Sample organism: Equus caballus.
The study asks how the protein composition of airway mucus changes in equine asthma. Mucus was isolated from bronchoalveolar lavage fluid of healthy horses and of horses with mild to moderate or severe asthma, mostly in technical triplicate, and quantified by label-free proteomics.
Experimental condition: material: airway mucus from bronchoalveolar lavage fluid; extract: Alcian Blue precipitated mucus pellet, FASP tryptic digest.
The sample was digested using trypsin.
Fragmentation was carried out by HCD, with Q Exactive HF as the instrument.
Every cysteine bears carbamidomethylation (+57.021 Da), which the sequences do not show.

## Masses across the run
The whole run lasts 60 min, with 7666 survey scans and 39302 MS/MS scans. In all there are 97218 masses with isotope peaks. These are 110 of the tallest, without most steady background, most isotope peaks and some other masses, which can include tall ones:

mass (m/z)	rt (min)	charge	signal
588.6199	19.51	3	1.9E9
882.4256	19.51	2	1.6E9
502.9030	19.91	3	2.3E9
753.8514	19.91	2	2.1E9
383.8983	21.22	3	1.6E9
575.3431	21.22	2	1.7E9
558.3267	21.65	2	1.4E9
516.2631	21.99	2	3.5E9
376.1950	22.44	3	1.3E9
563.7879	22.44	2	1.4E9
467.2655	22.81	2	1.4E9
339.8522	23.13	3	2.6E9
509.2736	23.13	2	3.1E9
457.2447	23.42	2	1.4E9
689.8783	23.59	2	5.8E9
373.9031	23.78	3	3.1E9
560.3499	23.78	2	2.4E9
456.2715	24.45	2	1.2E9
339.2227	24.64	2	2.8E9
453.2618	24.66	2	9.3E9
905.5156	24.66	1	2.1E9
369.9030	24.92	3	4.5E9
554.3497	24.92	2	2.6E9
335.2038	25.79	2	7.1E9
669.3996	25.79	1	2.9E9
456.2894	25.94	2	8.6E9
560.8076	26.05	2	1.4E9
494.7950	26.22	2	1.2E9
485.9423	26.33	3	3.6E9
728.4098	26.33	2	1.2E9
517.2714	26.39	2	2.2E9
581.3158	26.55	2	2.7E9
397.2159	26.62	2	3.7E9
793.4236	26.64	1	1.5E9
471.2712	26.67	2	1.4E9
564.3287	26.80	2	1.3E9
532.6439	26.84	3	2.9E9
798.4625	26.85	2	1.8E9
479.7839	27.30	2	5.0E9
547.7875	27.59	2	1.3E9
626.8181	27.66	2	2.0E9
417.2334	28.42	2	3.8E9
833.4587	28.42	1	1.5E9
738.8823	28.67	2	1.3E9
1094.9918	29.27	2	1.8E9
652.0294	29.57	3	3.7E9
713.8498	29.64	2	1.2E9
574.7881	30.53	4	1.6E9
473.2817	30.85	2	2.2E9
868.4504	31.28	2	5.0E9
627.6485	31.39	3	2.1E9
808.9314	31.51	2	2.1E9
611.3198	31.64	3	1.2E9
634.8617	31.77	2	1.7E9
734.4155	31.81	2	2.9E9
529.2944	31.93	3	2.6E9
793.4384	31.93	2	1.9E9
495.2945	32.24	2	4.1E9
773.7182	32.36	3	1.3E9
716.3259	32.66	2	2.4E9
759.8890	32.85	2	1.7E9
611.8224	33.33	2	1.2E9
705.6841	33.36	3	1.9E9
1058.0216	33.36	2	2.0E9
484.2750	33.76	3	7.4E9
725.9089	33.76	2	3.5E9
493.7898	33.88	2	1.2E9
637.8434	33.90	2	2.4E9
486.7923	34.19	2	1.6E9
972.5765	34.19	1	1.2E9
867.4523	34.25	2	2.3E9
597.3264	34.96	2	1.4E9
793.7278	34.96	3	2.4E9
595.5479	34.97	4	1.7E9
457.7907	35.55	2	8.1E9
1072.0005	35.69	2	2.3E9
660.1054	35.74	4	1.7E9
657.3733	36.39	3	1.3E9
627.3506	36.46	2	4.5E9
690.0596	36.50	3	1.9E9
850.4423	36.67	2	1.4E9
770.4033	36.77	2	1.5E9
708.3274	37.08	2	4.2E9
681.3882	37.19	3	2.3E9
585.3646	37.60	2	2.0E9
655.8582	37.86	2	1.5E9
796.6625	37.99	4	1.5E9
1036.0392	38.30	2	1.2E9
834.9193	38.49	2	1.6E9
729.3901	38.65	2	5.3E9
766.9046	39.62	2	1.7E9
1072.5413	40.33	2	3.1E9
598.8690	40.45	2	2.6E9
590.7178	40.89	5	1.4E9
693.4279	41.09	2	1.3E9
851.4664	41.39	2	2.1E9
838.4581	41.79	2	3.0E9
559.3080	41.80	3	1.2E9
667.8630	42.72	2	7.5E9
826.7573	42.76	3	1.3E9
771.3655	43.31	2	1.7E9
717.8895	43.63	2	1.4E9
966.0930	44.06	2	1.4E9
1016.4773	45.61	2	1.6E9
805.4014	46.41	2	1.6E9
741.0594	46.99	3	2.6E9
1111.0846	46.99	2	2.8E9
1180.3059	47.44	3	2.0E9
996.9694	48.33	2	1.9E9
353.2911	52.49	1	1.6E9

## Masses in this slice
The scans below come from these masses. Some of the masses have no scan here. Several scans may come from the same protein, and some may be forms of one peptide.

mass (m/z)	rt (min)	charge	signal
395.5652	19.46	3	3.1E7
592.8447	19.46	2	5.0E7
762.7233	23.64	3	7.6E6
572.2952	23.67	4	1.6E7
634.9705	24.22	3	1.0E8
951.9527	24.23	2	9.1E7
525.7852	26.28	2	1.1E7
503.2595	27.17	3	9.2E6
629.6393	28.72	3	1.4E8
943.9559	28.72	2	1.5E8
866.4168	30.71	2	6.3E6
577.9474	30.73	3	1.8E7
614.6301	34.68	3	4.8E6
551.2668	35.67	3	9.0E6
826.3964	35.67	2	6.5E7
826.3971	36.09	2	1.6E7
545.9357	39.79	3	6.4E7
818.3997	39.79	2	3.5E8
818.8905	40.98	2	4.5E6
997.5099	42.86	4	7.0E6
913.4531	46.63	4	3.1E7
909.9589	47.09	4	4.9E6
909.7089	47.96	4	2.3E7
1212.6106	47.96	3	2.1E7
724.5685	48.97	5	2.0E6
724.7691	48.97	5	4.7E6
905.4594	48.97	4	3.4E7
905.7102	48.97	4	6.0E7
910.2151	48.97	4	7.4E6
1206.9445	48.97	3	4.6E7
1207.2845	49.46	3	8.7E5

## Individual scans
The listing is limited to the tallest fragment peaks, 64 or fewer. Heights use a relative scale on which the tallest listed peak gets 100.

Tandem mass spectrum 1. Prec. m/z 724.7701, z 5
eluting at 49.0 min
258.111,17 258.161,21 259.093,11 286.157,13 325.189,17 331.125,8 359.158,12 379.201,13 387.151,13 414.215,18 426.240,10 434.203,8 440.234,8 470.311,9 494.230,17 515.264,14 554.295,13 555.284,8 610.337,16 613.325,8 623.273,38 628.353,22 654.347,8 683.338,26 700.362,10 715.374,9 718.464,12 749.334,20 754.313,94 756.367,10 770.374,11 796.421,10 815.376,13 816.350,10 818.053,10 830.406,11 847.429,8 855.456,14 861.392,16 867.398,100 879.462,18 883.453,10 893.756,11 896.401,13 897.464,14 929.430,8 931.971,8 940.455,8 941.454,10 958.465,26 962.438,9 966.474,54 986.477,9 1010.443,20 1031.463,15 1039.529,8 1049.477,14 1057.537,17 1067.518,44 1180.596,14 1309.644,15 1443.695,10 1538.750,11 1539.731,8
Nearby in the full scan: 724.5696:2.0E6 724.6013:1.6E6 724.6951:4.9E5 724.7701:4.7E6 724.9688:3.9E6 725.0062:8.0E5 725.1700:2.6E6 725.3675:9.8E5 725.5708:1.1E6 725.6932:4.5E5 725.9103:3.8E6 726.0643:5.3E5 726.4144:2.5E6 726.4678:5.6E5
Labelled peaks: 379.201: y3 +TMK; 494.230: y4 +D; 623.273: y5 +E; 754.313: y6 +M; 867.398: y7 +L; 434.203: y7++; 966.474: y8 +V; 1067.518: y9 +T; 1180.596: y10 +L; 1309.644: y11 +E; 1538.750: y13 +TQ; 931.971: y16++ +PQV; 286.157: b2 +WV; 414.215: b3 +Q; 515.264: b4 +T; 628.353: b5 +L; 715.374: b6 +S; 830.406: b7 +D; 958.465: b8 +Q; 1057.537: b9 +V; 1443.695: b12 +QEE; 610.337: b5-H2O; 940.455: b8-H2O; 1039.529: b9-H2O; 1539.731: b13-NH3; 258.161: a2; 258.111: QE internal; 259.093: EE internal; 325.189: PQV internal; 331.125: SDQ internal; 359.158: TQE internal; 387.151: QEE internal; 554.295: PQVTQ internal; 683.338: PQVTQE internal; 941.454: b8-H2O isotope
Suggested sequence: WVQTLSDQVQEELLSPQVTQELTVLMEDTMK selected as M+1
Match probability: 98%
From: Apolipoprotein E (APOE, F6VBP9)

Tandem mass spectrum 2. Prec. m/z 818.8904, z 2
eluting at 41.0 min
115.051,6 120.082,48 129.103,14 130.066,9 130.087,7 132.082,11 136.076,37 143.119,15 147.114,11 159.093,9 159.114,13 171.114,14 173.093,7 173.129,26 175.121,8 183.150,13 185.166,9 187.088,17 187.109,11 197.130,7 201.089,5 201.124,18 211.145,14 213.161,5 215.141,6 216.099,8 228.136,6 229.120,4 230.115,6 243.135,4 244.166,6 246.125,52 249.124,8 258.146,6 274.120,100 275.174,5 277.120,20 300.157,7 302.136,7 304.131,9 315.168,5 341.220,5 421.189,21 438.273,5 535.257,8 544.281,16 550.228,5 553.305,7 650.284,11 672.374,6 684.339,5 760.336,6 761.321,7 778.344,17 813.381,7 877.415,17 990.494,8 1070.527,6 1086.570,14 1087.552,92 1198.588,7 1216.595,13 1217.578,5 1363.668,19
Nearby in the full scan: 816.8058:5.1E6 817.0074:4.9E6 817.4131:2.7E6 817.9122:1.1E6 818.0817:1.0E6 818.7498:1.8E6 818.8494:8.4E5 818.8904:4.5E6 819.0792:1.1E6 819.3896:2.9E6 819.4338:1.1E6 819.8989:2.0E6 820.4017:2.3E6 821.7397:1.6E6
Labelled peaks: 147.114: y1 +K; 275.174: y2 +Q; 535.257: y4 +MQ[+0.9840]; 650.284: y5 +D; 778.344: y6 +Q; 877.415: y7 +V; 990.494: y8 +L; 1087.552: y9 +P; 544.281: y9++; 1216.595: y10 +E; 1363.668: y11 +F; 274.120: b2 +SW; 421.189: b3 +F; 550.228: b4 +E; 129.103: y1-H2O; 130.087: y1-NH3; 258.146: y2-NH3; 760.336: y6-H2O; 761.321: y6-NH3; 1070.527: y9-NH3; 1198.588: y10-H2O; 246.125: a2; 183.150: PL-CO internal; 185.166: LV-CO internal; 211.145: PL internal; 213.161: LV internal; 228.136: VQ internal; 249.124: FE-CO internal; 277.120: FE internal; 341.220: LVQ internal; 438.273: PLVQ internal; 553.305: PLVQD internal; 684.339: PLVQDM internal; 120.082: imm(F); 159.093: imm(W)
Suggested sequence: SWFEPLVQDMQ[+0.9840]QK
Match probability: 90%
Other contenders: SWFEPLVQDMQQ[+0.9840]K, probability 5%
Positional isomers that this scan does not fully resolve.
From: Apolipoprotein E (APOE, F6VBP9)

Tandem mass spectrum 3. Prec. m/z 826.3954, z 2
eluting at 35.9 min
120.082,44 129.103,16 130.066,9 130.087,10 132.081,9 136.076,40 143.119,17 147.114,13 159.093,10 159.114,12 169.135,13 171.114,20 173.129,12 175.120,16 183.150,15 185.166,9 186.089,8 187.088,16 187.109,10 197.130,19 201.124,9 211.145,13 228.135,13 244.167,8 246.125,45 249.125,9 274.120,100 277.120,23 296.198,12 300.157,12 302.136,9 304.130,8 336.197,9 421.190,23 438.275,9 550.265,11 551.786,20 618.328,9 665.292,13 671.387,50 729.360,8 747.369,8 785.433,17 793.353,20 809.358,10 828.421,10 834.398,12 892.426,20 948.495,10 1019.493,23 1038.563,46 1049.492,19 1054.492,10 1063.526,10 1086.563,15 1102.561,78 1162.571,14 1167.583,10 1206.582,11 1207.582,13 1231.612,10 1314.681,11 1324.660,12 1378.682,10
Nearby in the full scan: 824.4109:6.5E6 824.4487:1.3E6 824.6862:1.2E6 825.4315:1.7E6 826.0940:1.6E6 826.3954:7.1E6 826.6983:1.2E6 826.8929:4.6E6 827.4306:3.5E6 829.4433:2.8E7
Relative to scan 2, the neutral mass is about 15.01 Da heavier. Shared peaks include that scan's b2, b3 and y1. Shifted by that mass: scan 2's y4 to 550.265, y5 to 665.292, y6 to 793.353, y7 to 892.426, y9 to 1102.561.
Labelled peaks: 147.114: y1 +K; 550.265: y4 +M[+15.9949]QQ; 665.292: y5 +D; 793.353: y6 +Q; 892.426: y7 +V; 1102.561: y9 +PL; 551.786: y9++; 1231.612: y10 +E; 1378.682: y11 +F; 274.120: b2 +SW; 421.190: b3 +F; 129.103: y1-H2O; 130.087: y1-NH3; 729.360: y6-CH4SO; 828.421: y7-CH4SO; 1038.563: y9-CH4SO; 1314.681: y11-CH4SO; 246.125: a2; 438.275: PLVQ internal; 120.082: imm(F); 159.093: imm(W)
Suggested sequence: SWFEPLVQDM[+15.9949]QQK
Match probability: 99%
From: Apolipoprotein E (APOE, F6VBP9)

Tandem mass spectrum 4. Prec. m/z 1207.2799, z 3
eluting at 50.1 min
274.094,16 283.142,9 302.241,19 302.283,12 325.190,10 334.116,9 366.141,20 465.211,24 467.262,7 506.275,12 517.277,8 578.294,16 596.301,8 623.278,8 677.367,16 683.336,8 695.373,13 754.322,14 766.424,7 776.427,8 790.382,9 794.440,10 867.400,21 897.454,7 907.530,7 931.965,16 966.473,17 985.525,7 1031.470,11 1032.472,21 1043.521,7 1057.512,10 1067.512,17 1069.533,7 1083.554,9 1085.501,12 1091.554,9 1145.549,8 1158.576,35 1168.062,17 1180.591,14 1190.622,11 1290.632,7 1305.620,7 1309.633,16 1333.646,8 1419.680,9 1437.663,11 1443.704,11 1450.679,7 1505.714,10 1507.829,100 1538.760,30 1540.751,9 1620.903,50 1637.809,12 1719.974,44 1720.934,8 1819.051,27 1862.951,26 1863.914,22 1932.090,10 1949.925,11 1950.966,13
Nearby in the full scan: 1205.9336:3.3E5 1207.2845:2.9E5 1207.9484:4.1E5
Labelled peaks: 623.278: y5; 754.322: y6 +M; 867.400: y7 +L; 966.473: y8 +V; 1067.512: y9 +T; 1180.591: y10 +L; 1309.633: y11 +E; 1538.760: y13 +TQ; 1637.809: y14 +V; 1862.951: y16 +PQ; 931.965: y16++; 1949.925: y17 +S; 1057.512: b9; 1419.680: y12-H2O; 1443.704: y25-H2O++; 325.190: PQV internal; 683.336: PQVTQE internal
Suggested sequence: WVQTLSDQVQEELLSPQVTQELTVLMEDTMK selected as M+1
Match probability: 90%
From: Apolipoprotein E (APOE, F6VBP9)

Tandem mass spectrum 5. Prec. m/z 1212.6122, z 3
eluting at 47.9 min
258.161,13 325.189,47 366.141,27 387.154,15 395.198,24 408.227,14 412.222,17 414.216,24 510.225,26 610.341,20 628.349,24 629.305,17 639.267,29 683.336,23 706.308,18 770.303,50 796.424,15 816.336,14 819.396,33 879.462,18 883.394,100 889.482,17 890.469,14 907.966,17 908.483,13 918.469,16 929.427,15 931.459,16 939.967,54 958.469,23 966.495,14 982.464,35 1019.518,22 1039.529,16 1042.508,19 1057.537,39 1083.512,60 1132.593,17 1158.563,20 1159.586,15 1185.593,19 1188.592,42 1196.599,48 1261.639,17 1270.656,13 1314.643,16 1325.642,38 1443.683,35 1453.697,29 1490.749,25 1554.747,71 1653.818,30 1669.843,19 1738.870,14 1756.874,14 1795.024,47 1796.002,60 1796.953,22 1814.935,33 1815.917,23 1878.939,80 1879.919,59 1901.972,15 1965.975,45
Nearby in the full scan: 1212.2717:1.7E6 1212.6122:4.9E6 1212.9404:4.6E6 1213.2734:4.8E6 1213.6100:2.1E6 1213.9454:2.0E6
Labelled peaks: 395.198: y3 +TM[+15.9949]K; 510.225: y4 +D; 639.267: y5 +E; 770.303: y6 +M; 883.394: y7 +L; 982.464: y8 +V; 1083.512: y9 +T; 1196.599: y10 +L; 1325.642: y11 +E; 1453.697: y12 +Q; 1554.747: y13 +T; 1653.818: y14 +V; 1878.939: y16 +PQ; 939.967: y16++; 1965.975: y17 +S; 414.216: b3 +WVQ; 628.349: b5 +TL; 958.469: b8 +SDQ; 1057.537: b9 +V; 1185.593: b10 +Q; 1314.643: b11 +E; 1443.683: b12 +E; 1669.843: b14 +LL; 1756.874: b15 +S; 706.308: y6-CH4SO; 819.396: y7-CH4SO; 918.469: y8-CH4SO; 1019.518: y9-CH4SO; 1132.593: y10-CH4SO; 1261.639: y11-CH4SO; 1490.749: y13-CH4SO; 1814.935: y16-CH4SO; 907.966: y16-CH4SO++; 931.459: y16-NH3++; 1901.972: y17-CH4SO; 610.341: b5-H2O; 1039.529: b9-H2O; 1738.870: b15-H2O; 258.161: a2; 325.189: PQV internal; 387.154: QEE internal; 412.222: SPQV internal; 683.336: PQVTQE internal
Suggested sequence: WVQTLSDQVQEELLSPQVTQELTVLMEDTM[+15.9949]K selected as M+1
Match probability: 99%
From: Apolipoprotein E (APOE, F6VBP9)

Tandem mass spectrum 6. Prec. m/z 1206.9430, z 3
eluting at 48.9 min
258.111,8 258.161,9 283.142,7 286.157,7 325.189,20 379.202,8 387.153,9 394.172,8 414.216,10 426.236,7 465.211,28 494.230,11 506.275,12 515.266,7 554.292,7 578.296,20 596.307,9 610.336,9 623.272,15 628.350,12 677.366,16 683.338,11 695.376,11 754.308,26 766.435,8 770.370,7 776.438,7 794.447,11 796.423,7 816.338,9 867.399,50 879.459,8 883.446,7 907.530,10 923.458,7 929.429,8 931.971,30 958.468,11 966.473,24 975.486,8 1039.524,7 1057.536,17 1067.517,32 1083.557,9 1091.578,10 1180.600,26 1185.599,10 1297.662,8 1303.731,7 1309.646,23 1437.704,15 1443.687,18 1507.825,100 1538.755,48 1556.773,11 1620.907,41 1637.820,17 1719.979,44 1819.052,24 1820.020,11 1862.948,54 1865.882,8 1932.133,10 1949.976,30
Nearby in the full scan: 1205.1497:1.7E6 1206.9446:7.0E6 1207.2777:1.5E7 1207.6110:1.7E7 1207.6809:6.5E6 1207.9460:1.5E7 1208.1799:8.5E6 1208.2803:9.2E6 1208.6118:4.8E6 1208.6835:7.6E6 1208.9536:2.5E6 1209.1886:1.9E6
Labelled peaks: 379.202: y3 +TMK; 494.230: y4 +D; 623.272: y5 +E; 754.308: y6 +M; 867.399: y7 +L; 966.473: y8 +V; 1067.517: y9 +T; 1180.600: y10 +L; 1309.646: y11 +E; 1437.704: y12 +Q; 1538.755: y13 +T; 1637.820: y14 +V; 883.446: y15++ +Q; 1862.948: y16 +P; 931.971: y16++; 1949.976: y17 +S; 975.486: y17++; 286.157: b2 +WV; 414.216: b3 +Q; 515.266: b4 +T; 628.350: b5 +L; 958.468: b8 +SDQ; 1057.536: b9 +V; 1185.599: b10 +Q; 1443.687: b12 +EE; 1556.773: b13 +L; 923.458: y16-NH3++; 610.336: b5-H2O; 1039.524: b9-H2O; 258.161: a2; 258.111: QE internal; 325.189: PQV internal; 387.153: QEE internal; 426.236: LSPQ internal; 683.338: PQVTQE internal
Suggested sequence: WVQTLSDQVQEELLSPQVTQELTVLMEDTMK
Match probability: 99%
From: Apolipoprotein E (APOE, F6VBP9)
Likely interfering peptide: EPGQALVVLPLTITTDFIPSFR (2+), giving 506.275: y4; 596.307: b6; 695.376: b7; 794.447: b8; 907.530: b9; 1083.557: y9; 1507.825: y13; 1620.907: y14; 1719.979: y15; 1819.052: y16; 1932.133: y17

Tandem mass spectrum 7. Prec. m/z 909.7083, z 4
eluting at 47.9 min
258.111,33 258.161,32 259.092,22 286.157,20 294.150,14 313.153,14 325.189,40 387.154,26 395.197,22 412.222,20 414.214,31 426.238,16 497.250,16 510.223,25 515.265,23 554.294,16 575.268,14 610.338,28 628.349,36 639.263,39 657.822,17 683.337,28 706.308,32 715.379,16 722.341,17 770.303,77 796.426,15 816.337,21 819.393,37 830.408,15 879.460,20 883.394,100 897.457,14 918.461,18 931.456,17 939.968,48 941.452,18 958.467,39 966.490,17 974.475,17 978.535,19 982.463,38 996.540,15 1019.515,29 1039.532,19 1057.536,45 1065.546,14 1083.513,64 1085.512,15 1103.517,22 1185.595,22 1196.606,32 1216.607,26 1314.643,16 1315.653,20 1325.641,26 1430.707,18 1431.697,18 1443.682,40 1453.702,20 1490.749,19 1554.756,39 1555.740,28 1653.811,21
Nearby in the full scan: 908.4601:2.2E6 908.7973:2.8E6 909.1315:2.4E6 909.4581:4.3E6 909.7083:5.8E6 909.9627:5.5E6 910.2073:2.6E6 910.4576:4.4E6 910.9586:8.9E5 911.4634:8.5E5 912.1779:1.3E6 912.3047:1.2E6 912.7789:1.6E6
Labelled peaks: 294.150: y2 +M[+15.9949]K; 395.197: y3 +T; 510.223: y4 +D; 639.263: y5 +E; 770.303: y6 +M; 883.394: y7 +L; 982.463: y8 +V; 1083.513: y9 +T; 1196.606: y10 +L; 1325.641: y11 +E; 1453.702: y12 +Q; 1554.756: y13 +T; 1653.811: y14 +V; 939.968: y16++ +PQ; 286.157: b2 +WV; 414.214: b3 +Q; 515.265: b4 +T; 628.349: b5 +L; 715.379: b6 +S; 830.408: b7 +D; 958.467: b8 +Q; 1057.536: b9 +V; 1185.595: b10 +Q; 1314.643: b11 +E; 1443.682: b12 +E; 575.268: y5-CH4SO; 706.308: y6-CH4SO; 819.393: y7-CH4SO; 918.461: y8-CH4SO; 1019.515: y9-CH4SO; 1490.749: y13-CH4SO; 931.456: y16-NH3++; 974.475: y17-H2O++; 1216.607: y21-H2O++; 497.250: b4-H2O; 610.338: b5-H2O; 1039.532: b9-H2O; 258.161: a2; 258.111: QE internal; 259.092: EE internal; 313.153: SPQ internal; 325.189: PQV internal; 387.154: QEE internal; 412.222: SPQV internal; 426.238: LSPQ internal; 554.294: PQVTQ internal; 683.337: PQVTQE internal; 1315.653: b11 isotope
Suggested sequence: WVQTLSDQVQEELLSPQVTQELTVLMEDTM[+15.9949]K selected as M+1
Match probability: 99%
From: Apolipoprotein E (APOE, F6VBP9)

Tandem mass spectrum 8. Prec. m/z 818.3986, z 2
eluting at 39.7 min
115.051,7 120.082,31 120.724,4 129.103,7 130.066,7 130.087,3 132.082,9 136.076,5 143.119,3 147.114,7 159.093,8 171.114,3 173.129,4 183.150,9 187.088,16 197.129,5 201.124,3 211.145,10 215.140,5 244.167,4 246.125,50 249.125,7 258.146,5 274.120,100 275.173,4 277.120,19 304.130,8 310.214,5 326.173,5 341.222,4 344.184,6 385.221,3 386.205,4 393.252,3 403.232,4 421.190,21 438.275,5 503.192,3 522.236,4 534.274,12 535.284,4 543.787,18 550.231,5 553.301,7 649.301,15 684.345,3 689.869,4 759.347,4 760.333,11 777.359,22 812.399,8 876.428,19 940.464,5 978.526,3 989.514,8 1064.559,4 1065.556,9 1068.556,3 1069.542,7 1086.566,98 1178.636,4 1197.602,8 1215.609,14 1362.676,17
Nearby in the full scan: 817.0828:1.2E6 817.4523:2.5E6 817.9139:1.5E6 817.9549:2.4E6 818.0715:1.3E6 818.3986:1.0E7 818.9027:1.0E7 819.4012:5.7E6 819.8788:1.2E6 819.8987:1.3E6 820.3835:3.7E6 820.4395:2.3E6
Compared with scan 2, this peptide measures about 0.98 Da lighter. Recurring here: scan 2's b2, b3, b4, y1 and y2. Shifted by that mass: that scan's y4 to 534.274, y5 to 649.301, y6 to 777.359, y7 to 876.428, y8 to 989.514.
Labelled peaks: 147.114: y1 +K; 275.173: y2 +Q; 403.232: y3 +Q; 534.274: y4 +M; 649.301: y5 +D; 777.359: y6 +Q; 876.428: y7 +V; 989.514: y8 +L; 1086.566: y9 +P; 543.787: y9++; 1215.609: y10 +E; 1362.676: y11 +F; 274.120: b2 +SW; 421.190: b3 +F; 550.231: b4 +E; 129.103: y1-H2O; 130.087: y1-NH3; 258.146: y2-NH3; 385.221: y3-H2O; 386.205: y3-NH3; 759.347: y6-H2O; 760.333: y6-NH3; 1068.556: y9-H2O; 1069.542: y9-NH3; 1197.602: y10-H2O; 246.125: a2; 522.236: a4; 183.150: PL-CO internal; 211.145: PL internal; 249.125: FE-CO internal; 277.120: FE internal; 310.214: PLV internal; 341.222: LVQ internal; 438.275: PLVQ internal; 503.192: QDMQ internal; 553.301: PLVQD internal; 684.345: PLVQDM internal; 120.082: imm(F); 159.093: imm(W)
Suggested sequence: SWFEPLVQDMQQK
Match probability: 99%
From: Apolipoprotein E (APOE, F6VBP9)

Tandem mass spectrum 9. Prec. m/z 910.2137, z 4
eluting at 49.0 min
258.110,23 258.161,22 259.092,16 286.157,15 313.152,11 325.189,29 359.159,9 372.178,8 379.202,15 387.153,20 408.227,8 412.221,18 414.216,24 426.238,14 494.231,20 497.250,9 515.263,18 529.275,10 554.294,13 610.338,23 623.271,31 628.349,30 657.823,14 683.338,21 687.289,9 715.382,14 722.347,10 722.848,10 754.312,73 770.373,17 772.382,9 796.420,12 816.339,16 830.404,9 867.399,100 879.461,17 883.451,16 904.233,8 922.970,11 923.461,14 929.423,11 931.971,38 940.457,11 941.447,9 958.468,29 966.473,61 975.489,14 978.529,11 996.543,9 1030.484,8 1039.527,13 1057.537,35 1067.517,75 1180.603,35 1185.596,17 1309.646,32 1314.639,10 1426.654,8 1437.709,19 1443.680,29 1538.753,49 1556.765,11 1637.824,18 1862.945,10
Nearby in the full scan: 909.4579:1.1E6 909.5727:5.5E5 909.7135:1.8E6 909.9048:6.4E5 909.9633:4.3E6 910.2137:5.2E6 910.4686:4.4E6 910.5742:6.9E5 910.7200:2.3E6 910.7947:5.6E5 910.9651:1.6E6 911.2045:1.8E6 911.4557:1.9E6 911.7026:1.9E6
Labelled peaks: 379.202: y3 +TMK; 494.231: y4 +D; 623.271: y5 +E; 754.312: y6 +M; 867.399: y7 +L; 966.473: y8 +V; 1067.517: y9 +T; 1180.603: y10 +L; 1309.646: y11 +E; 1437.709: y12 +Q; 1538.753: y13 +T; 1637.824: y14 +V; 883.451: y15++ +Q; 286.157: b2 +WV; 414.216: b3 +Q; 515.263: b4 +T; 628.349: b5 +L; 715.382: b6 +S; 830.404: b7 +D; 958.468: b8 +Q; 1057.537: b9 +V; 1185.596: b10 +Q; 1314.639: b11 +E; 1443.680: b12 +E; 1556.765: b13 +L; 497.250: b4-H2O; 610.338: b5-H2O; 940.457: b8-H2O; 941.447: b8-NH3; 1039.527: b9-H2O; 1426.654: b12-NH3; 258.161: a2; 258.110: QE internal; 259.092: EE internal; 359.159: TQE internal; 372.178: EEL internal; 387.153: QEE internal
Suggested sequence: WVQTLSDQVQEELLSP[+15.9949]QVTQELTVLMEDTMK selected as M+3
Match probability: 99%
From: Apolipoprotein E (APOE, F6VBP9)

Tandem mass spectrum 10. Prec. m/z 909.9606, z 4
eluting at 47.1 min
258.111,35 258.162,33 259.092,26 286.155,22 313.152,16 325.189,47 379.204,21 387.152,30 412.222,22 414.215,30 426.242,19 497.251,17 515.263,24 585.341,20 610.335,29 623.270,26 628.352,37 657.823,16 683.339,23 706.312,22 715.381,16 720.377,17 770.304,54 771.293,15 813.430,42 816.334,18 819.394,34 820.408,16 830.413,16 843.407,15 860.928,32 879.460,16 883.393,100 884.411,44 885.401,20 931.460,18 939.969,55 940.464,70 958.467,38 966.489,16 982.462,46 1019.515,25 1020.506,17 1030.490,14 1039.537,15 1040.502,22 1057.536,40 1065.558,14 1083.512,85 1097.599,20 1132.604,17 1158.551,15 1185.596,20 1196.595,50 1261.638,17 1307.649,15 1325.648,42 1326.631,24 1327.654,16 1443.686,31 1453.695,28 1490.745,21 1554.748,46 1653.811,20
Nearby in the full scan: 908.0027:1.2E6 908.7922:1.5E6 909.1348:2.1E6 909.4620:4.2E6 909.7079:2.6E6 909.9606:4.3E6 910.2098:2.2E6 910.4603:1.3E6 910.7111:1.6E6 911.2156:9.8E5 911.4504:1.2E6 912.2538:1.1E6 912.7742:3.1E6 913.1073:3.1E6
Labelled peaks: 379.204: y3 +TMK; 623.270: y5 +ED; 770.304: y6 +M[+15.9949]; 883.393: y7 +L; 982.462: y8 +V; 1083.512: y9 +T; 1196.595: y10 +L; 1325.648: y11 +E; 1453.695: y12 +Q; 1554.748: y13 +T; 1653.811: y14 +V; 939.969: y16++ +PQ; 286.155: b2 +WV; 414.215: b3 +Q; 515.263: b4 +T; 628.352: b5 +L; 715.381: b6 +S; 830.413: b7 +D; 958.467: b8 +Q; 1057.536: b9 +V; 1185.596: b10 +Q; 1443.686: b12 +EE; 706.312: y6-CH4SO; 819.394: y7-CH4SO; 1019.515: y9-CH4SO; 1132.604: y10-CH4SO; 1261.638: y11-CH4SO; 1490.745: y13-CH4SO; 931.460: y16-NH3++; 497.251: b4-H2O; 610.335: b5-H2O; 940.464: b8-H2O; 1040.502: b9-NH3; 258.162: a2; 258.111: QE internal; 259.092: EE internal; 313.152: SPQ internal; 325.189: PQV internal; 387.152: QEE internal; 412.222: SPQV internal; 683.339: PQVTQE internal
Suggested sequence: WVQTLSDQVQEELLSPQVTQELTVLM[+15.9949]EDTMK selected as M+2
Match probability: 98%
From: Apolipoprotein E (APOE, F6VBP9)

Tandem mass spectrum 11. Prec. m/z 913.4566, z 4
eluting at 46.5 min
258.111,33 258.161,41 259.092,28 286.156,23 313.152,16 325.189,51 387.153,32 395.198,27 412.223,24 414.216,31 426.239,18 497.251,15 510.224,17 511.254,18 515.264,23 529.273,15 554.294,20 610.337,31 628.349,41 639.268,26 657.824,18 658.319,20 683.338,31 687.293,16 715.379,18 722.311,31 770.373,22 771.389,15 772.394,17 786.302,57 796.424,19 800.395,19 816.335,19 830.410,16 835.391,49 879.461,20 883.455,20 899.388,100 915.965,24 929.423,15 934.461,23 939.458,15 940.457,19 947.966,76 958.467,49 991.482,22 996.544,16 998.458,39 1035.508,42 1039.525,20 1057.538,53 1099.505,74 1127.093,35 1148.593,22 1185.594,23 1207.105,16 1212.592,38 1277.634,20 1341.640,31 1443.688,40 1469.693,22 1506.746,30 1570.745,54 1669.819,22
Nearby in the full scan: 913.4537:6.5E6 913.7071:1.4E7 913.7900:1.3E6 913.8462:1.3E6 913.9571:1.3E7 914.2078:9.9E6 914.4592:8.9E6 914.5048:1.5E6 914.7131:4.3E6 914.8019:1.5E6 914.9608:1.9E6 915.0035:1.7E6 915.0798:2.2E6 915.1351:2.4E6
Compared with scan 6, this peptide measures about 31.99 Da heavier. The peaks in common include scan 6's b2, b3, b4, b5, b8, b9, b10 and b12. Moved by the same mass: that scan's y6 to 786.302, y7 to 899.388, y8 to 998.458, y9 to 1099.505, y10 to 1212.592.
Labelled peaks: 395.198: y3 +TM[+15.9949]K; 510.224: y4 +D; 639.268: y5 +E; 786.302: y6 +M[+15.9949]; 899.388: y7 +L; 998.458: y8 +V; 1099.505: y9 +T; 1212.592: y10 +L; 1341.640: y11 +E; 1469.693: y12 +Q; 1570.745: y13 +T; 947.966: y16++ +PQV; 991.482: y17++ +S; 286.156: b2 +WV; 414.216: b3 +Q; 515.264: b4 +T; 628.349: b5 +L; 715.379: b6 +S; 830.410: b7 +D; 958.467: b8 +Q; 1057.538: b9 +V; 1185.594: b10 +Q; 1443.688: b12 +EE; 722.311: y6-CH4SO; 835.391: y7-CH4SO; 934.461: y8-CH4SO; 1035.508: y9-CH4SO; 1148.593: y10-CH4SO; 1277.634: y11-CH4SO; 1506.746: y13-CH4SO; 915.965: y16-CH4SO++; 939.458: y16-NH3++; 497.251: b4-H2O; 610.337: b5-H2O; 940.457: b8-H2O; 1039.525: b9-H2O; 258.161: a2; 258.111: QE internal; 259.092: EE internal; 313.152: SPQ internal; 325.189: PQV internal; 387.153: QEE internal; 412.223: SPQV internal; 426.239: LSPQ internal; 554.294: PQVTQ internal; 683.338: PQVTQE internal
Suggested sequence: WVQTLSDQVQEELLSPQVTQELTVLM[+15.9949]EDTM[+15.9949]K
Match probability: 99%
From: Apolipoprotein E (APOE, F6VBP9)

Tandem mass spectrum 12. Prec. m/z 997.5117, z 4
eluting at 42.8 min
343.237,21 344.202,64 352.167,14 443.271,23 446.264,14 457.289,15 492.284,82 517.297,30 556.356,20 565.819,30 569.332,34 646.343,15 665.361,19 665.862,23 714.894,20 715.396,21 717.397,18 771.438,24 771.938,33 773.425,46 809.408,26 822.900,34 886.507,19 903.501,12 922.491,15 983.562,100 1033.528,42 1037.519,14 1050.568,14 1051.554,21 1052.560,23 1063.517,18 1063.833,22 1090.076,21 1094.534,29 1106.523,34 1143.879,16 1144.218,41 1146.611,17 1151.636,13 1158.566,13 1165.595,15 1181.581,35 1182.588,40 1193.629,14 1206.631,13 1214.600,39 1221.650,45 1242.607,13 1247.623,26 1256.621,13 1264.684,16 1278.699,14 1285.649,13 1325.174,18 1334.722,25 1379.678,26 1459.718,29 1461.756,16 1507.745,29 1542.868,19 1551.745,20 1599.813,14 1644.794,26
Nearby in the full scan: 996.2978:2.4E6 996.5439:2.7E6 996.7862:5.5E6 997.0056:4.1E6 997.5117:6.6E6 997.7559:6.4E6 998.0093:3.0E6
Labelled peaks: 446.264: y4; 517.297: y5 +A; 646.343: y6 +E; 809.408: y7 +Y; 922.491: y8 +L; 1037.519: y9 +D; 1379.678: y12 +DVQ; 1507.745: y13 +Q; 1644.794: y14 +H; 822.900: y14++; 1094.534: y19++; 1063.517: y28+++; 1143.879: y30+++ +LQ; 1181.581: y31+++ +L; 1214.600: y32+++ +V; 1247.623: y33+++ +V; 344.202: b3 +MLV; 443.271: b4 +V; 556.356: b5 +L; 1599.813: b14; 1242.607: b33+++; 1144.218: y30+++ isotope
Suggested sequence: MLVVLLQGTREEDDVVSEDLVHQDVQDLYEAGELK selected as M+2
Match probability: 99%
From: Annexin (ANXA6, F6W787)

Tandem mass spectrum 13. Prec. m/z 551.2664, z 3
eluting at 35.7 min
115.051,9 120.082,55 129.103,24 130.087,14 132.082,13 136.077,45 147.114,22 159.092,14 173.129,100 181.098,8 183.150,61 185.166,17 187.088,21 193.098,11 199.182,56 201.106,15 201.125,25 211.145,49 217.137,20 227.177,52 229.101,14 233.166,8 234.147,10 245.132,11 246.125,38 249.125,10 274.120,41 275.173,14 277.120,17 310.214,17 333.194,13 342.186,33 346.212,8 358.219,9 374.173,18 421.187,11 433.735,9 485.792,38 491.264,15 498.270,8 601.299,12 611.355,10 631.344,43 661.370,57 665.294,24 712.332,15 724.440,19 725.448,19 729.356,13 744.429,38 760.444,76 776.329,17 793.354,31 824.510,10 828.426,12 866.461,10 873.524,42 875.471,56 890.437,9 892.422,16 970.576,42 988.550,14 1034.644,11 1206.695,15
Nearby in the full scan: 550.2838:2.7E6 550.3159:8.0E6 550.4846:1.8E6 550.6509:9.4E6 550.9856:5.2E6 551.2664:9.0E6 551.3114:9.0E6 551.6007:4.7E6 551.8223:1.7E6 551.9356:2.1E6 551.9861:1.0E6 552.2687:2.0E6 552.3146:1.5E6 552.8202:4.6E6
Same neutral mass as scan 3, in a different charge state and at about the same time. Shared peaks include scan 3's b2, b3, y1, y5, y6 and y7.
Labelled peaks: 147.114: y1 +K; 275.173: y2 +Q; 665.294: y5 +DM[+15.9949]Q; 793.354: y6 +Q; 892.422: y7 +V; 274.120: b2 +SW; 421.187: b3 +F; 129.103: y1-H2O; 130.087: y1-NH3; 601.299: y5-CH4SO; 729.356: y6-CH4SO; 776.329: y6-NH3; 828.426: y7-CH4SO; 246.125: a2; 120.082: imm(F); 159.092: imm(W)
Suggested sequence: SWFEPLVQDM[+15.9949]QQK
Match probability: 99%
From: Apolipoprotein E (APOE, F6VBP9)

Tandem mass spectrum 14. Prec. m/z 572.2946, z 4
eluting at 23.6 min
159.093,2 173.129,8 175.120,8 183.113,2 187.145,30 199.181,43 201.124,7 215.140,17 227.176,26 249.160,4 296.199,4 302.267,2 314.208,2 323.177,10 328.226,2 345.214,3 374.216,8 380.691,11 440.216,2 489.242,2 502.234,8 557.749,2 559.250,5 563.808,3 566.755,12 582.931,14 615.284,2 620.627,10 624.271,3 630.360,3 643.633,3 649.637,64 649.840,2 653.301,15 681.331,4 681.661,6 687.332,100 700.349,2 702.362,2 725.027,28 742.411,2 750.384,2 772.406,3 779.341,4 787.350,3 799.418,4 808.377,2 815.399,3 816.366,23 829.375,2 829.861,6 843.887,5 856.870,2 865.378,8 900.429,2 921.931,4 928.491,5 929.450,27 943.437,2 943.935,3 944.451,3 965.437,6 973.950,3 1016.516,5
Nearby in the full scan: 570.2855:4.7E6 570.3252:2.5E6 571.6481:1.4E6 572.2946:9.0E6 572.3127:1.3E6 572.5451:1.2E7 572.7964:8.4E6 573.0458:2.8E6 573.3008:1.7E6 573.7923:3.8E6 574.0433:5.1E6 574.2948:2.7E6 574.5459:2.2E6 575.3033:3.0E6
Labelled peaks: 175.120: y1 +R; 374.216: y3 +QA; 489.242: y4 +D; 323.177: y5++ +R; 380.691: y6++ +D; 502.234: y9++ +GGE; 566.755: y10++ +E; 624.271: y11++ +D; 559.250: y15+++; 582.931: y16+++ +A; 620.627: y17+++ +L; 973.950: y18++ +S; 649.637: y18+++; 687.332: y19+++ +I; 725.027: y20+++ +L; 227.176: b2 +IL; 557.749: y10-H2O++; 779.341: y14-NH3++; 829.375: y15-H2O++; 829.861: y15-NH3++; 865.378: y16-NH3++; 921.931: y17-NH3++; 965.437: y18-NH3++; 199.181: a2; 173.129: IS-CO internal; 183.113: IS-H2O internal; 201.124: IS internal; 296.199: LIS-H2O internal; 314.208: LIS internal
Suggested sequence: ILISLATGNRDEGGEDRDQAR
Match probability: 99%
From: Annexin (ANXA6, F6W787)

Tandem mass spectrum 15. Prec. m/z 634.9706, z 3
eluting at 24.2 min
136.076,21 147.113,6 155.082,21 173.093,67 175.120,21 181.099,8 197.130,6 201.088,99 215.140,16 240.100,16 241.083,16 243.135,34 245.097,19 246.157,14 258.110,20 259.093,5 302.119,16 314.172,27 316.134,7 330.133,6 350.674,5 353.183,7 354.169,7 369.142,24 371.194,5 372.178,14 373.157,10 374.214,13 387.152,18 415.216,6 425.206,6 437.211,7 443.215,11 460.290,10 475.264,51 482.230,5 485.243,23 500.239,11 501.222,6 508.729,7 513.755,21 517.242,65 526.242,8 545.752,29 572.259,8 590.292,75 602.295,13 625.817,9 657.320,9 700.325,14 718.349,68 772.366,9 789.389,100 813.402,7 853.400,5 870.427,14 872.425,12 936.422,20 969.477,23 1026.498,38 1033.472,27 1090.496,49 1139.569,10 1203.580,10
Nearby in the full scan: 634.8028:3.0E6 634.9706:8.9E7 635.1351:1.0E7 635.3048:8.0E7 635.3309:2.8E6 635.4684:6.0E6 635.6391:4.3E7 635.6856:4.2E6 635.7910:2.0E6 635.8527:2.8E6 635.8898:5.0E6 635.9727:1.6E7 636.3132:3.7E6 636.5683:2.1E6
Labelled peaks: 175.120: y1 +R; 246.157: y2 +A; 374.214: y3 +Q; 475.264: y4 +T; 590.292: y5 +D; 718.349: y6 +Q; 789.389: y7 +A; 936.422: y8 +M[+15.9949]; 1033.472: y9 +P; 517.242: y9++; 1090.496: y10 +G; 545.752: y10++; 1203.580: y11 +L; 602.295: y11++; 201.088: b2 +AE; 314.172: b3 +L; 443.215: b4 +E; 572.259: b5 +E; 813.402: b7 +QL; 870.427: b8 +G; 350.674: y6-H2O++; 772.366: y7-NH3; 872.425: y8-CH4SO; 969.477: y9-CH4SO; 485.243: y9-CH4SO++; 508.729: y9-NH3++; 1026.498: y10-CH4SO; 513.755: y10-CH4SO++; 657.320: y12-H2O++; 425.206: b4-H2O; 853.400: b8-NH3; 173.093: a2; 155.082: GP internal; 215.140: EL-CO internal; 240.100: EQ-H2O internal; 241.083: EE-H2O internal; 243.135: EL internal; 245.097: PM[+15.9949] internal; 258.110: EQ internal; 259.093: EE internal; 302.119: GPM[+15.9949] internal; 316.134: PM[+15.9949]A internal; 353.183: EQL-H2O internal; 354.169: ELE-H2O internal; 369.142: EEQ-H2O internal; 371.194: EQL internal; 372.178: ELE internal; 373.157: GPM[+15.9949]A internal; 387.152: EEQ internal; 500.239: LEEQ internal; 501.222: ELEE internal
Suggested sequence: AELEEQLGPM[+15.9949]AQDTQAR
Match probability: 99%
From: Apolipoprotein E (APOE, F6VBP9)

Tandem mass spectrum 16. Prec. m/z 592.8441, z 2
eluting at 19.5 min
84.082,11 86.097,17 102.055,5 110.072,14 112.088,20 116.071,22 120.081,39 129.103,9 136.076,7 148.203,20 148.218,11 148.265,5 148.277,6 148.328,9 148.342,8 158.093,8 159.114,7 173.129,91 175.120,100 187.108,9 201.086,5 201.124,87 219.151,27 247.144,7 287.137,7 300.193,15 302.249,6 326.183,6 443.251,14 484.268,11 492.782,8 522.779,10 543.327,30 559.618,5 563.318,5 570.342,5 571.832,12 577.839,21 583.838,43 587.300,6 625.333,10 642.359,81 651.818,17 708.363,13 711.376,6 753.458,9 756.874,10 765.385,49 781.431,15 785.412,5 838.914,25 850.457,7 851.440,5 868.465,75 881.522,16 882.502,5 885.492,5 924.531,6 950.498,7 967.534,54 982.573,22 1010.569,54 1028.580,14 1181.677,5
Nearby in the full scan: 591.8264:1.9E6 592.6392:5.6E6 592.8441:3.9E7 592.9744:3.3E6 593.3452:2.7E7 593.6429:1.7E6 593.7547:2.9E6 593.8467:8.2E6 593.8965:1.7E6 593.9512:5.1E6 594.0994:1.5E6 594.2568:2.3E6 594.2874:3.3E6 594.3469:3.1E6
Labelled peaks: 175.120: y1 +R; 642.359: y5; 885.492: y7 +SR; 443.251: y7++; 492.782: y8++ +V; 201.124: b2 +SL; 300.193: b3 +V; 543.327: b5 +SR; 753.458: b7 +PL; 881.522: b8 +Q; 1010.569: b9 +E; 158.093: y1-NH3; 287.137: y2-NH3; 625.333: y5-NH3; 781.431: y6-NH3; 868.465: y7-NH3; 967.534: y8-NH3; 484.268: y8-NH3++; 173.129: a2; 982.573: a9; 583.838: p-H2O++; 159.114: VS-CO internal; 187.108: VS internal; 86.097: imm(L/I); 102.055: imm(E); 112.088: imm(R-NH3)
Suggested sequence: SLVSRPLQER
Match probability: 99%
From: Apolipoprotein E (APOE, F6VBP9)

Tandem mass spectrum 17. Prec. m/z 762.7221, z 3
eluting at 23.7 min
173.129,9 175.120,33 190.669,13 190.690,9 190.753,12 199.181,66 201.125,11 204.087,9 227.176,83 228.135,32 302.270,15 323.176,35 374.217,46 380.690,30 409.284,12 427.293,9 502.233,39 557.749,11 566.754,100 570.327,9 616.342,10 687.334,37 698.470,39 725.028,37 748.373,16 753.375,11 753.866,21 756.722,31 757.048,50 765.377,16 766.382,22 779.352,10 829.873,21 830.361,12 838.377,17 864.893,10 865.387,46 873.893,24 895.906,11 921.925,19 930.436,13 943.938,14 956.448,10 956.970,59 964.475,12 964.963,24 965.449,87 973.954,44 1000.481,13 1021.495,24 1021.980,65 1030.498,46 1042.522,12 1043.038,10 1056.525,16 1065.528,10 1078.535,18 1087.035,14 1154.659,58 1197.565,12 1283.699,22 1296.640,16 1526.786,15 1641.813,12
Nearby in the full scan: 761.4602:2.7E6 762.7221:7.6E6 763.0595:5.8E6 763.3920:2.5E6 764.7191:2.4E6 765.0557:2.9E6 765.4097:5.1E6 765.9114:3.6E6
The same neutral mass as scan 14, at another charge and at about the same time. The peaks in common include scan 14's y3, y5++, y6++, y9++, y10++, y18++, y19+++ and y20+++.
Labelled peaks: 175.120: y1 +R; 374.217: y3 +QA; 323.176: y5++ +RD; 380.690: y6++ +D; 502.233: y9++ +GGE; 566.754: y10++ +E; 838.377: y15++; 873.893: y16++ +A; 930.436: y17++ +L; 973.954: y18++ +S; 1030.498: y19++ +I; 687.334: y19+++; 1087.035: y20++ +L; 725.028: y20+++; 227.176: b2 +IL; 427.293: b4 +IS; 1154.659: b11; 1283.699: b12 +E; 1526.786: b15 +GGE; 1641.813: b16 +D; 956.970: b18++ +RD; 1056.525: b20++ +QA; 557.749: y10-H2O++; 864.893: y16-H2O++; 865.387: y16-NH3++; 921.925: y17-NH3++; 1021.495: y19-H2O++; 1021.980: y19-NH3++; 409.284: b4-H2O; 199.181: a2; 756.722: p-H2O+++; 757.048: p-NH3+++; 173.129: IS-CO internal; 201.125: IS internal
Suggested sequence: ILISLATGNRDEGGEDRDQAR
Match probability: 99%
From: Annexin (ANXA6, F6W787)

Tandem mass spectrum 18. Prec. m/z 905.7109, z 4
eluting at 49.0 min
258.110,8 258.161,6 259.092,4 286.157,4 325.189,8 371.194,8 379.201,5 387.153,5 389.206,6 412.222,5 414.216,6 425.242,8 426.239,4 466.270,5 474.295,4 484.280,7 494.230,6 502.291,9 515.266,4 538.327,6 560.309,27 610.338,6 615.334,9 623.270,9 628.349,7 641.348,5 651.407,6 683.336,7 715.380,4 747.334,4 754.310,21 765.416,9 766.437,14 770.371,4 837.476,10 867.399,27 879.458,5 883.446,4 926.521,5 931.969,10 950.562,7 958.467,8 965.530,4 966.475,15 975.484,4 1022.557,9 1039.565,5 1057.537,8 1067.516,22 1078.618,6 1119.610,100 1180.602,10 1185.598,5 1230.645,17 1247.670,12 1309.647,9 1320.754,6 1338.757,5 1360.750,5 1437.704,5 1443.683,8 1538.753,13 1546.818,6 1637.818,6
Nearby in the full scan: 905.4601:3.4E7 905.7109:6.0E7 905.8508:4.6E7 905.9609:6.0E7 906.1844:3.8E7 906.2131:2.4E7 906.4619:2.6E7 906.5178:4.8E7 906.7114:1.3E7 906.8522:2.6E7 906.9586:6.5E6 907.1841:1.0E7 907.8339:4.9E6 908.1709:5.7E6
Labelled peaks: 379.201: y3 +TMK; 494.230: y4 +D; 623.270: y5 +E; 754.310: y6 +M; 867.399: y7 +L; 966.475: y8 +V; 1067.516: y9 +T; 1180.602: y10 +L; 1309.647: y11 +E; 1437.704: y12 +Q; 1538.753: y13 +T; 1637.818: y14 +V; 883.446: y15++ +Q; 931.969: y16++ +P; 975.484: y17++ +S; 286.157: b2 +WV; 414.216: b3 +Q; 515.266: b4 +T; 628.349: b5 +L; 715.380: b6 +S; 958.467: b8 +DQ; 1057.537: b9 +V; 1185.598: b10 +Q; 1443.683: b12 +EE; 610.338: b5-H2O; 258.161: a2; 325.189: PQV internal; 371.194: QEL internal; 387.153: QEE internal; 412.222: SPQV internal; 426.239: LSPQ internal; 683.336: PQVTQE internal
Suggested sequence: WVQTLSDQVQEELLSPQVTQELTVLMEDTMK selected as M+1
Match probability: 99%
From: Apolipoprotein E (APOE, F6VBP9)

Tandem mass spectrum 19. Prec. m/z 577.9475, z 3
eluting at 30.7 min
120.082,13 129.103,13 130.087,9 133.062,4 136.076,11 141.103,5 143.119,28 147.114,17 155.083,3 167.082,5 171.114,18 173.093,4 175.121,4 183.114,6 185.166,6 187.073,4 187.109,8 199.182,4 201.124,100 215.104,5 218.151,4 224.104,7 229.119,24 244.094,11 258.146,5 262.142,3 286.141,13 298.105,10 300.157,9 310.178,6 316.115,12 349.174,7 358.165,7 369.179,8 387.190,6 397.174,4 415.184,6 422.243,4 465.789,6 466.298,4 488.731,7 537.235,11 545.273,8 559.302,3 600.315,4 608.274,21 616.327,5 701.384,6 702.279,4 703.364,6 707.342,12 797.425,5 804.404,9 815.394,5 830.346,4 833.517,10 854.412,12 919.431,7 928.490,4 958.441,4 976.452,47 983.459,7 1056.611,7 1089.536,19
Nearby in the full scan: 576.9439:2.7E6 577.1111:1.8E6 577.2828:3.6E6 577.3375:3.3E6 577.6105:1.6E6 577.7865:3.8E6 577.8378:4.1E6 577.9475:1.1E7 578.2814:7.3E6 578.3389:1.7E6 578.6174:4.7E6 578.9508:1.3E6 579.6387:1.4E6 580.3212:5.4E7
Labelled peaks: 147.114: y1 +K; 422.243: y3 +FQ; 559.302: y4 +H; 616.327: y5 +G; 804.404: y7 +TS; 919.431: y8 +D; 976.452: y9 +G; 488.731: y9++; 1089.536: y10 +I; 545.273: y10++; 229.119: b2 +DL; 358.165: b3 +E; 129.103: y1-H2O; 130.087: y1-NH3; 258.146: y2-NH3; 958.441: y9-H2O; 201.124: a2; 143.119: IG-CO internal; 171.114: IG internal; 187.073: AD internal; 187.109: DV-CO internal; 215.104: DV internal; 286.141: ADV internal; 298.105: EAD-H2O internal; 316.115: EAD internal; 387.190: IGDT internal; 415.184: EADV internal; 120.082: imm(F)
Suggested sequence: DLEADVIGDTSGHFQK
Match probability: 99%
From: Annexin (ANXA6, F6W787)

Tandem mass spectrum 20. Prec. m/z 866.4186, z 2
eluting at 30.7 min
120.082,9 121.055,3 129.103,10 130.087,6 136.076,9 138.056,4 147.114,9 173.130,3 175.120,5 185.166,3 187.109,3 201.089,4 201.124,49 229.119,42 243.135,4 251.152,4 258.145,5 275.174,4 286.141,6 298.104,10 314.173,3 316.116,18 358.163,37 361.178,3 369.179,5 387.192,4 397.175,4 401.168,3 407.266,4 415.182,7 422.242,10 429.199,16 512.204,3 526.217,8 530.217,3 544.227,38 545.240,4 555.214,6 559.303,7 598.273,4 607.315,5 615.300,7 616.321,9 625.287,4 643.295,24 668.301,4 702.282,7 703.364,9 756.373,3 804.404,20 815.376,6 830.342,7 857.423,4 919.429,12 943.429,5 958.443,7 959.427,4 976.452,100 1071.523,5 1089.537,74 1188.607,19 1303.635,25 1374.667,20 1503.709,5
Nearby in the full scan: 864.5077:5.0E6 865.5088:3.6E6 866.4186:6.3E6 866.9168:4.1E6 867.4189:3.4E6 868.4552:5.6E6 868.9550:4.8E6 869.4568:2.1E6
Same neutral mass as scan 19, in a different charge state and at about the same time. Recurring here: scan 19's y1, y3, y4, y5, y7, y8, y9 and y10.
Labelled peaks: 147.114: y1 +K; 275.174: y2 +Q; 422.242: y3 +F; 559.303: y4 +H; 616.321: y5 +G; 804.404: y7 +TS; 919.429: y8 +D; 976.452: y9 +G; 1089.537: y10 +I; 1188.607: y11 +V; 1303.635: y12 +D; 1374.667: y13 +A; 1503.709: y14 +E; 229.119: b2 +DL; 358.163: b3 +E; 429.199: b4 +A; 544.227: b5 +D; 643.295: b6 +V; 129.103: y1-H2O; 130.087: y1-NH3; 258.145: y2-NH3; 958.443: y9-H2O; 959.427: y9-NH3; 1071.523: y10-H2O; 526.217: b5-H2O; 625.287: b6-H2O; 201.124: a2; 615.300: a6; 201.089: EA internal; 243.135: LE internal; 286.141: ADV internal; 298.104: EAD-H2O internal; 314.173: LEA internal; 316.116: EAD internal; 387.192: IGDT internal; 415.182: EADV internal; 120.082: imm(F)
Suggested sequence: DLEADVIGDTSGHFQK
Match probability: 99%
From: Annexin (ANXA6, F6W787)

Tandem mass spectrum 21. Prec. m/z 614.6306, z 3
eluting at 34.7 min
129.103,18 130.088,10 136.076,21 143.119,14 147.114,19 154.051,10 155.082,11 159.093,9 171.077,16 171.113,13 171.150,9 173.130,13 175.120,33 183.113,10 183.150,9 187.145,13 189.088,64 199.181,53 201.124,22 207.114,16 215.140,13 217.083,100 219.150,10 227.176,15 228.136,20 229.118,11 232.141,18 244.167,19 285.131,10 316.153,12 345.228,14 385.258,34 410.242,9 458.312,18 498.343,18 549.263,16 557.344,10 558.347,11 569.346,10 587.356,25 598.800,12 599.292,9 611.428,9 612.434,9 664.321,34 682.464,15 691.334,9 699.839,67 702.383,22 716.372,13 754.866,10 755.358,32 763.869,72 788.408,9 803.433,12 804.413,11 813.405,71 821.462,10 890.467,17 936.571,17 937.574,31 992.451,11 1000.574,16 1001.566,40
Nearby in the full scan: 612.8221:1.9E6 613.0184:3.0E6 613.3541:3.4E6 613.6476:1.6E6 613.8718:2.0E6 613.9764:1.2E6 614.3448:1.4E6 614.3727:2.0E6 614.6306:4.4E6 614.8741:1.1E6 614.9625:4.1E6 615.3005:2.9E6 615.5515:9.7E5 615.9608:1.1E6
Labelled peaks: no assignments
Suggested sequence: not identified

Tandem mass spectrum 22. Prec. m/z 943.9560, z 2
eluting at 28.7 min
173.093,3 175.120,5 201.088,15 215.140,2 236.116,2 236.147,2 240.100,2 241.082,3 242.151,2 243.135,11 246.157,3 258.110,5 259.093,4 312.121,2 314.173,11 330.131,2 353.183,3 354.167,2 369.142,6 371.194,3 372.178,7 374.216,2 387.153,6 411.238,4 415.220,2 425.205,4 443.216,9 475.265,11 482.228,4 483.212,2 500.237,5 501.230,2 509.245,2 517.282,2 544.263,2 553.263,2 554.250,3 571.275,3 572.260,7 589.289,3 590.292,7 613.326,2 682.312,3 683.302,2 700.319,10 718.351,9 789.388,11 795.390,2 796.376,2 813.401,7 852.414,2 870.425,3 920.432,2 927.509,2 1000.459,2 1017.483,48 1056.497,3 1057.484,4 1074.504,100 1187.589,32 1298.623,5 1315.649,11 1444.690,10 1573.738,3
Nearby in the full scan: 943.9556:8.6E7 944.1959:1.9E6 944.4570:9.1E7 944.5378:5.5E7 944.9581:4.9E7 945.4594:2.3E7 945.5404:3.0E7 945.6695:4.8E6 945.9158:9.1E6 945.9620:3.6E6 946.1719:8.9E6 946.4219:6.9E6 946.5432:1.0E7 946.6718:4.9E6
Against scan 15, this peptide measures about 15.99 Da lighter. Shared peaks include that scan's b8, y1, y2, y3, y4, y5, y6 and y7. Shifted by that mass, divided by the ion's charge: that scan's y8 to 920.432, y9 to 1017.483, y9++ to 509.245, y10 to 1074.504, y11 to 1187.589.
Labelled peaks: 175.120: y1 +R; 246.157: y2 +A; 374.216: y3 +Q; 475.265: y4 +T; 590.292: y5 +D; 718.351: y6 +Q; 789.388: y7 +A; 920.432: y8 +M; 1017.483: y9 +P; 509.245: y9++; 1074.504: y10 +G; 1187.589: y11 +L; 1315.649: y12 +Q; 1444.690: y13 +E; 1573.738: y14 +E; 201.088: b2 +AE; 314.173: b3 +L; 443.216: b4 +E; 572.260: b5 +E; 700.319: b6 +Q; 813.401: b7 +L; 870.425: b8 +G; 1000.459: y9-NH3; 500.237: y9-H2O++; 1056.497: y10-H2O; 1057.484: y10-NH3; 1298.623: y12-NH3; 425.205: b4-H2O; 554.250: b5-H2O; 682.312: b6-H2O; 795.390: b7-H2O; 796.376: b7-NH3; 852.414: b8-H2O; 173.093: a2; 415.220: a4; 544.263: a5; 215.140: EL-CO internal; 240.100: EQ-H2O internal; 241.082: EE-H2O internal; 242.151: QL internal; 243.135: EL internal; 258.110: EQ internal; 259.093: EE internal; 353.183: EQL-H2O internal; 354.167: ELE-H2O internal; 369.142: EEQ-H2O internal; 371.194: EQL internal; 372.178: ELE internal; 387.153: EEQ internal
Suggested sequence: AELEEQLGPMAQDTQAR
Match probability: 99%
From: Apolipoprotein E (APOE, F6VBP9)

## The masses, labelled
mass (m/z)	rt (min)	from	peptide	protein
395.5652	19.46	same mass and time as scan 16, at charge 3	SLVSRPLQER	APOE
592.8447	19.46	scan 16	SLVSRPLQER	APOE
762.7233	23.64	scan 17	ILISLATGNRDEGGEDRDQAR	ANXA6
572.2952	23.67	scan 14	ILISLATGNRDEGGEDRDQAR	ANXA6
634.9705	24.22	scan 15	AELEEQLGPM[+15.9949]AQDTQAR	APOE
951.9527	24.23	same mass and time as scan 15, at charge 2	AELEEQLGPM[+15.9949]AQDTQAR	APOE
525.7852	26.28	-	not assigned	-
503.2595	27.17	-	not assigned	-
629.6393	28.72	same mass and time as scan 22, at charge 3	AELEEQLGPMAQDTQAR	APOE
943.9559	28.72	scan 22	AELEEQLGPMAQDTQAR	APOE
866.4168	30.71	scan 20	DLEADVIGDTSGHFQK	ANXA6
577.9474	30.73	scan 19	DLEADVIGDTSGHFQK	ANXA6
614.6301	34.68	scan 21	not assigned	-
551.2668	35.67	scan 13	SWFEPLVQDM[+15.9949]QQK	APOE
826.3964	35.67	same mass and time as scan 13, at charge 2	SWFEPLVQDM[+15.9949]QQK	APOE
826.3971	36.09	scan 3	SWFEPLVQDM[+15.9949]QQK	APOE
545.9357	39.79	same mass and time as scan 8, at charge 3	SWFEPLVQDMQQK	APOE
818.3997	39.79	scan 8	SWFEPLVQDMQQK	APOE
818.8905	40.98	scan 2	SWFEPLVQDMQ[+0.9840]QK (site uncertain)	APOE
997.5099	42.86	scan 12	MLVVLLQGTREEDDVVSEDLVHQDVQDLYEAGELK selected as M+2	ANXA6
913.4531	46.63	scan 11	WVQTLSDQVQEELLSPQVTQELTVLM[+15.9949]EDTM[+15.9949]K	APOE
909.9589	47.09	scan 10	WVQTLSDQVQEELLSPQVTQELTVLM[+15.9949]EDTMK selected as M+2	APOE
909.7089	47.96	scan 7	WVQTLSDQVQEELLSPQVTQELTVLMEDTM[+15.9949]K selected as M+1	APOE
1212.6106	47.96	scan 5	WVQTLSDQVQEELLSPQVTQELTVLMEDTM[+15.9949]K selected as M+1	APOE
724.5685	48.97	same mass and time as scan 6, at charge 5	WVQTLSDQVQEELLSPQVTQELTVLMEDTMK	APOE
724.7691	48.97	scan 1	WVQTLSDQVQEELLSPQVTQELTVLMEDTMK selected as M+1	APOE
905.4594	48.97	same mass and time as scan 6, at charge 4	WVQTLSDQVQEELLSPQVTQELTVLMEDTMK	APOE
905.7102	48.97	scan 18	WVQTLSDQVQEELLSPQVTQELTVLMEDTMK selected as M+1	APOE
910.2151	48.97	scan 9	WVQTLSDQVQEELLSP[+15.9949]QVTQELTVLMEDTMK selected as M+3	APOE
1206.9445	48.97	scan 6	WVQTLSDQVQEELLSPQVTQELTVLMEDTMK	APOE
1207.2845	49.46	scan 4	WVQTLSDQVQEELLSPQVTQELTVLMEDTMK selected as M+1	APOE

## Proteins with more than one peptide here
- Scans 1, 2, 3, 4, 5, 6, 7, 8, 9, 10, 11, 13, 15, 16, 18 and 22: 4 peptides of Apolipoprotein E (APOE, F6VBP9). These scans cover residues 54-84, 91-107, 208-217 and 267-279 of its 303 residues.
- Scans 12, 14, 17, 19 and 20: 3 peptides of Annexin (ANXA6, F6W787). These scans cover residues 141-191 and 500-520 of its 667 residues.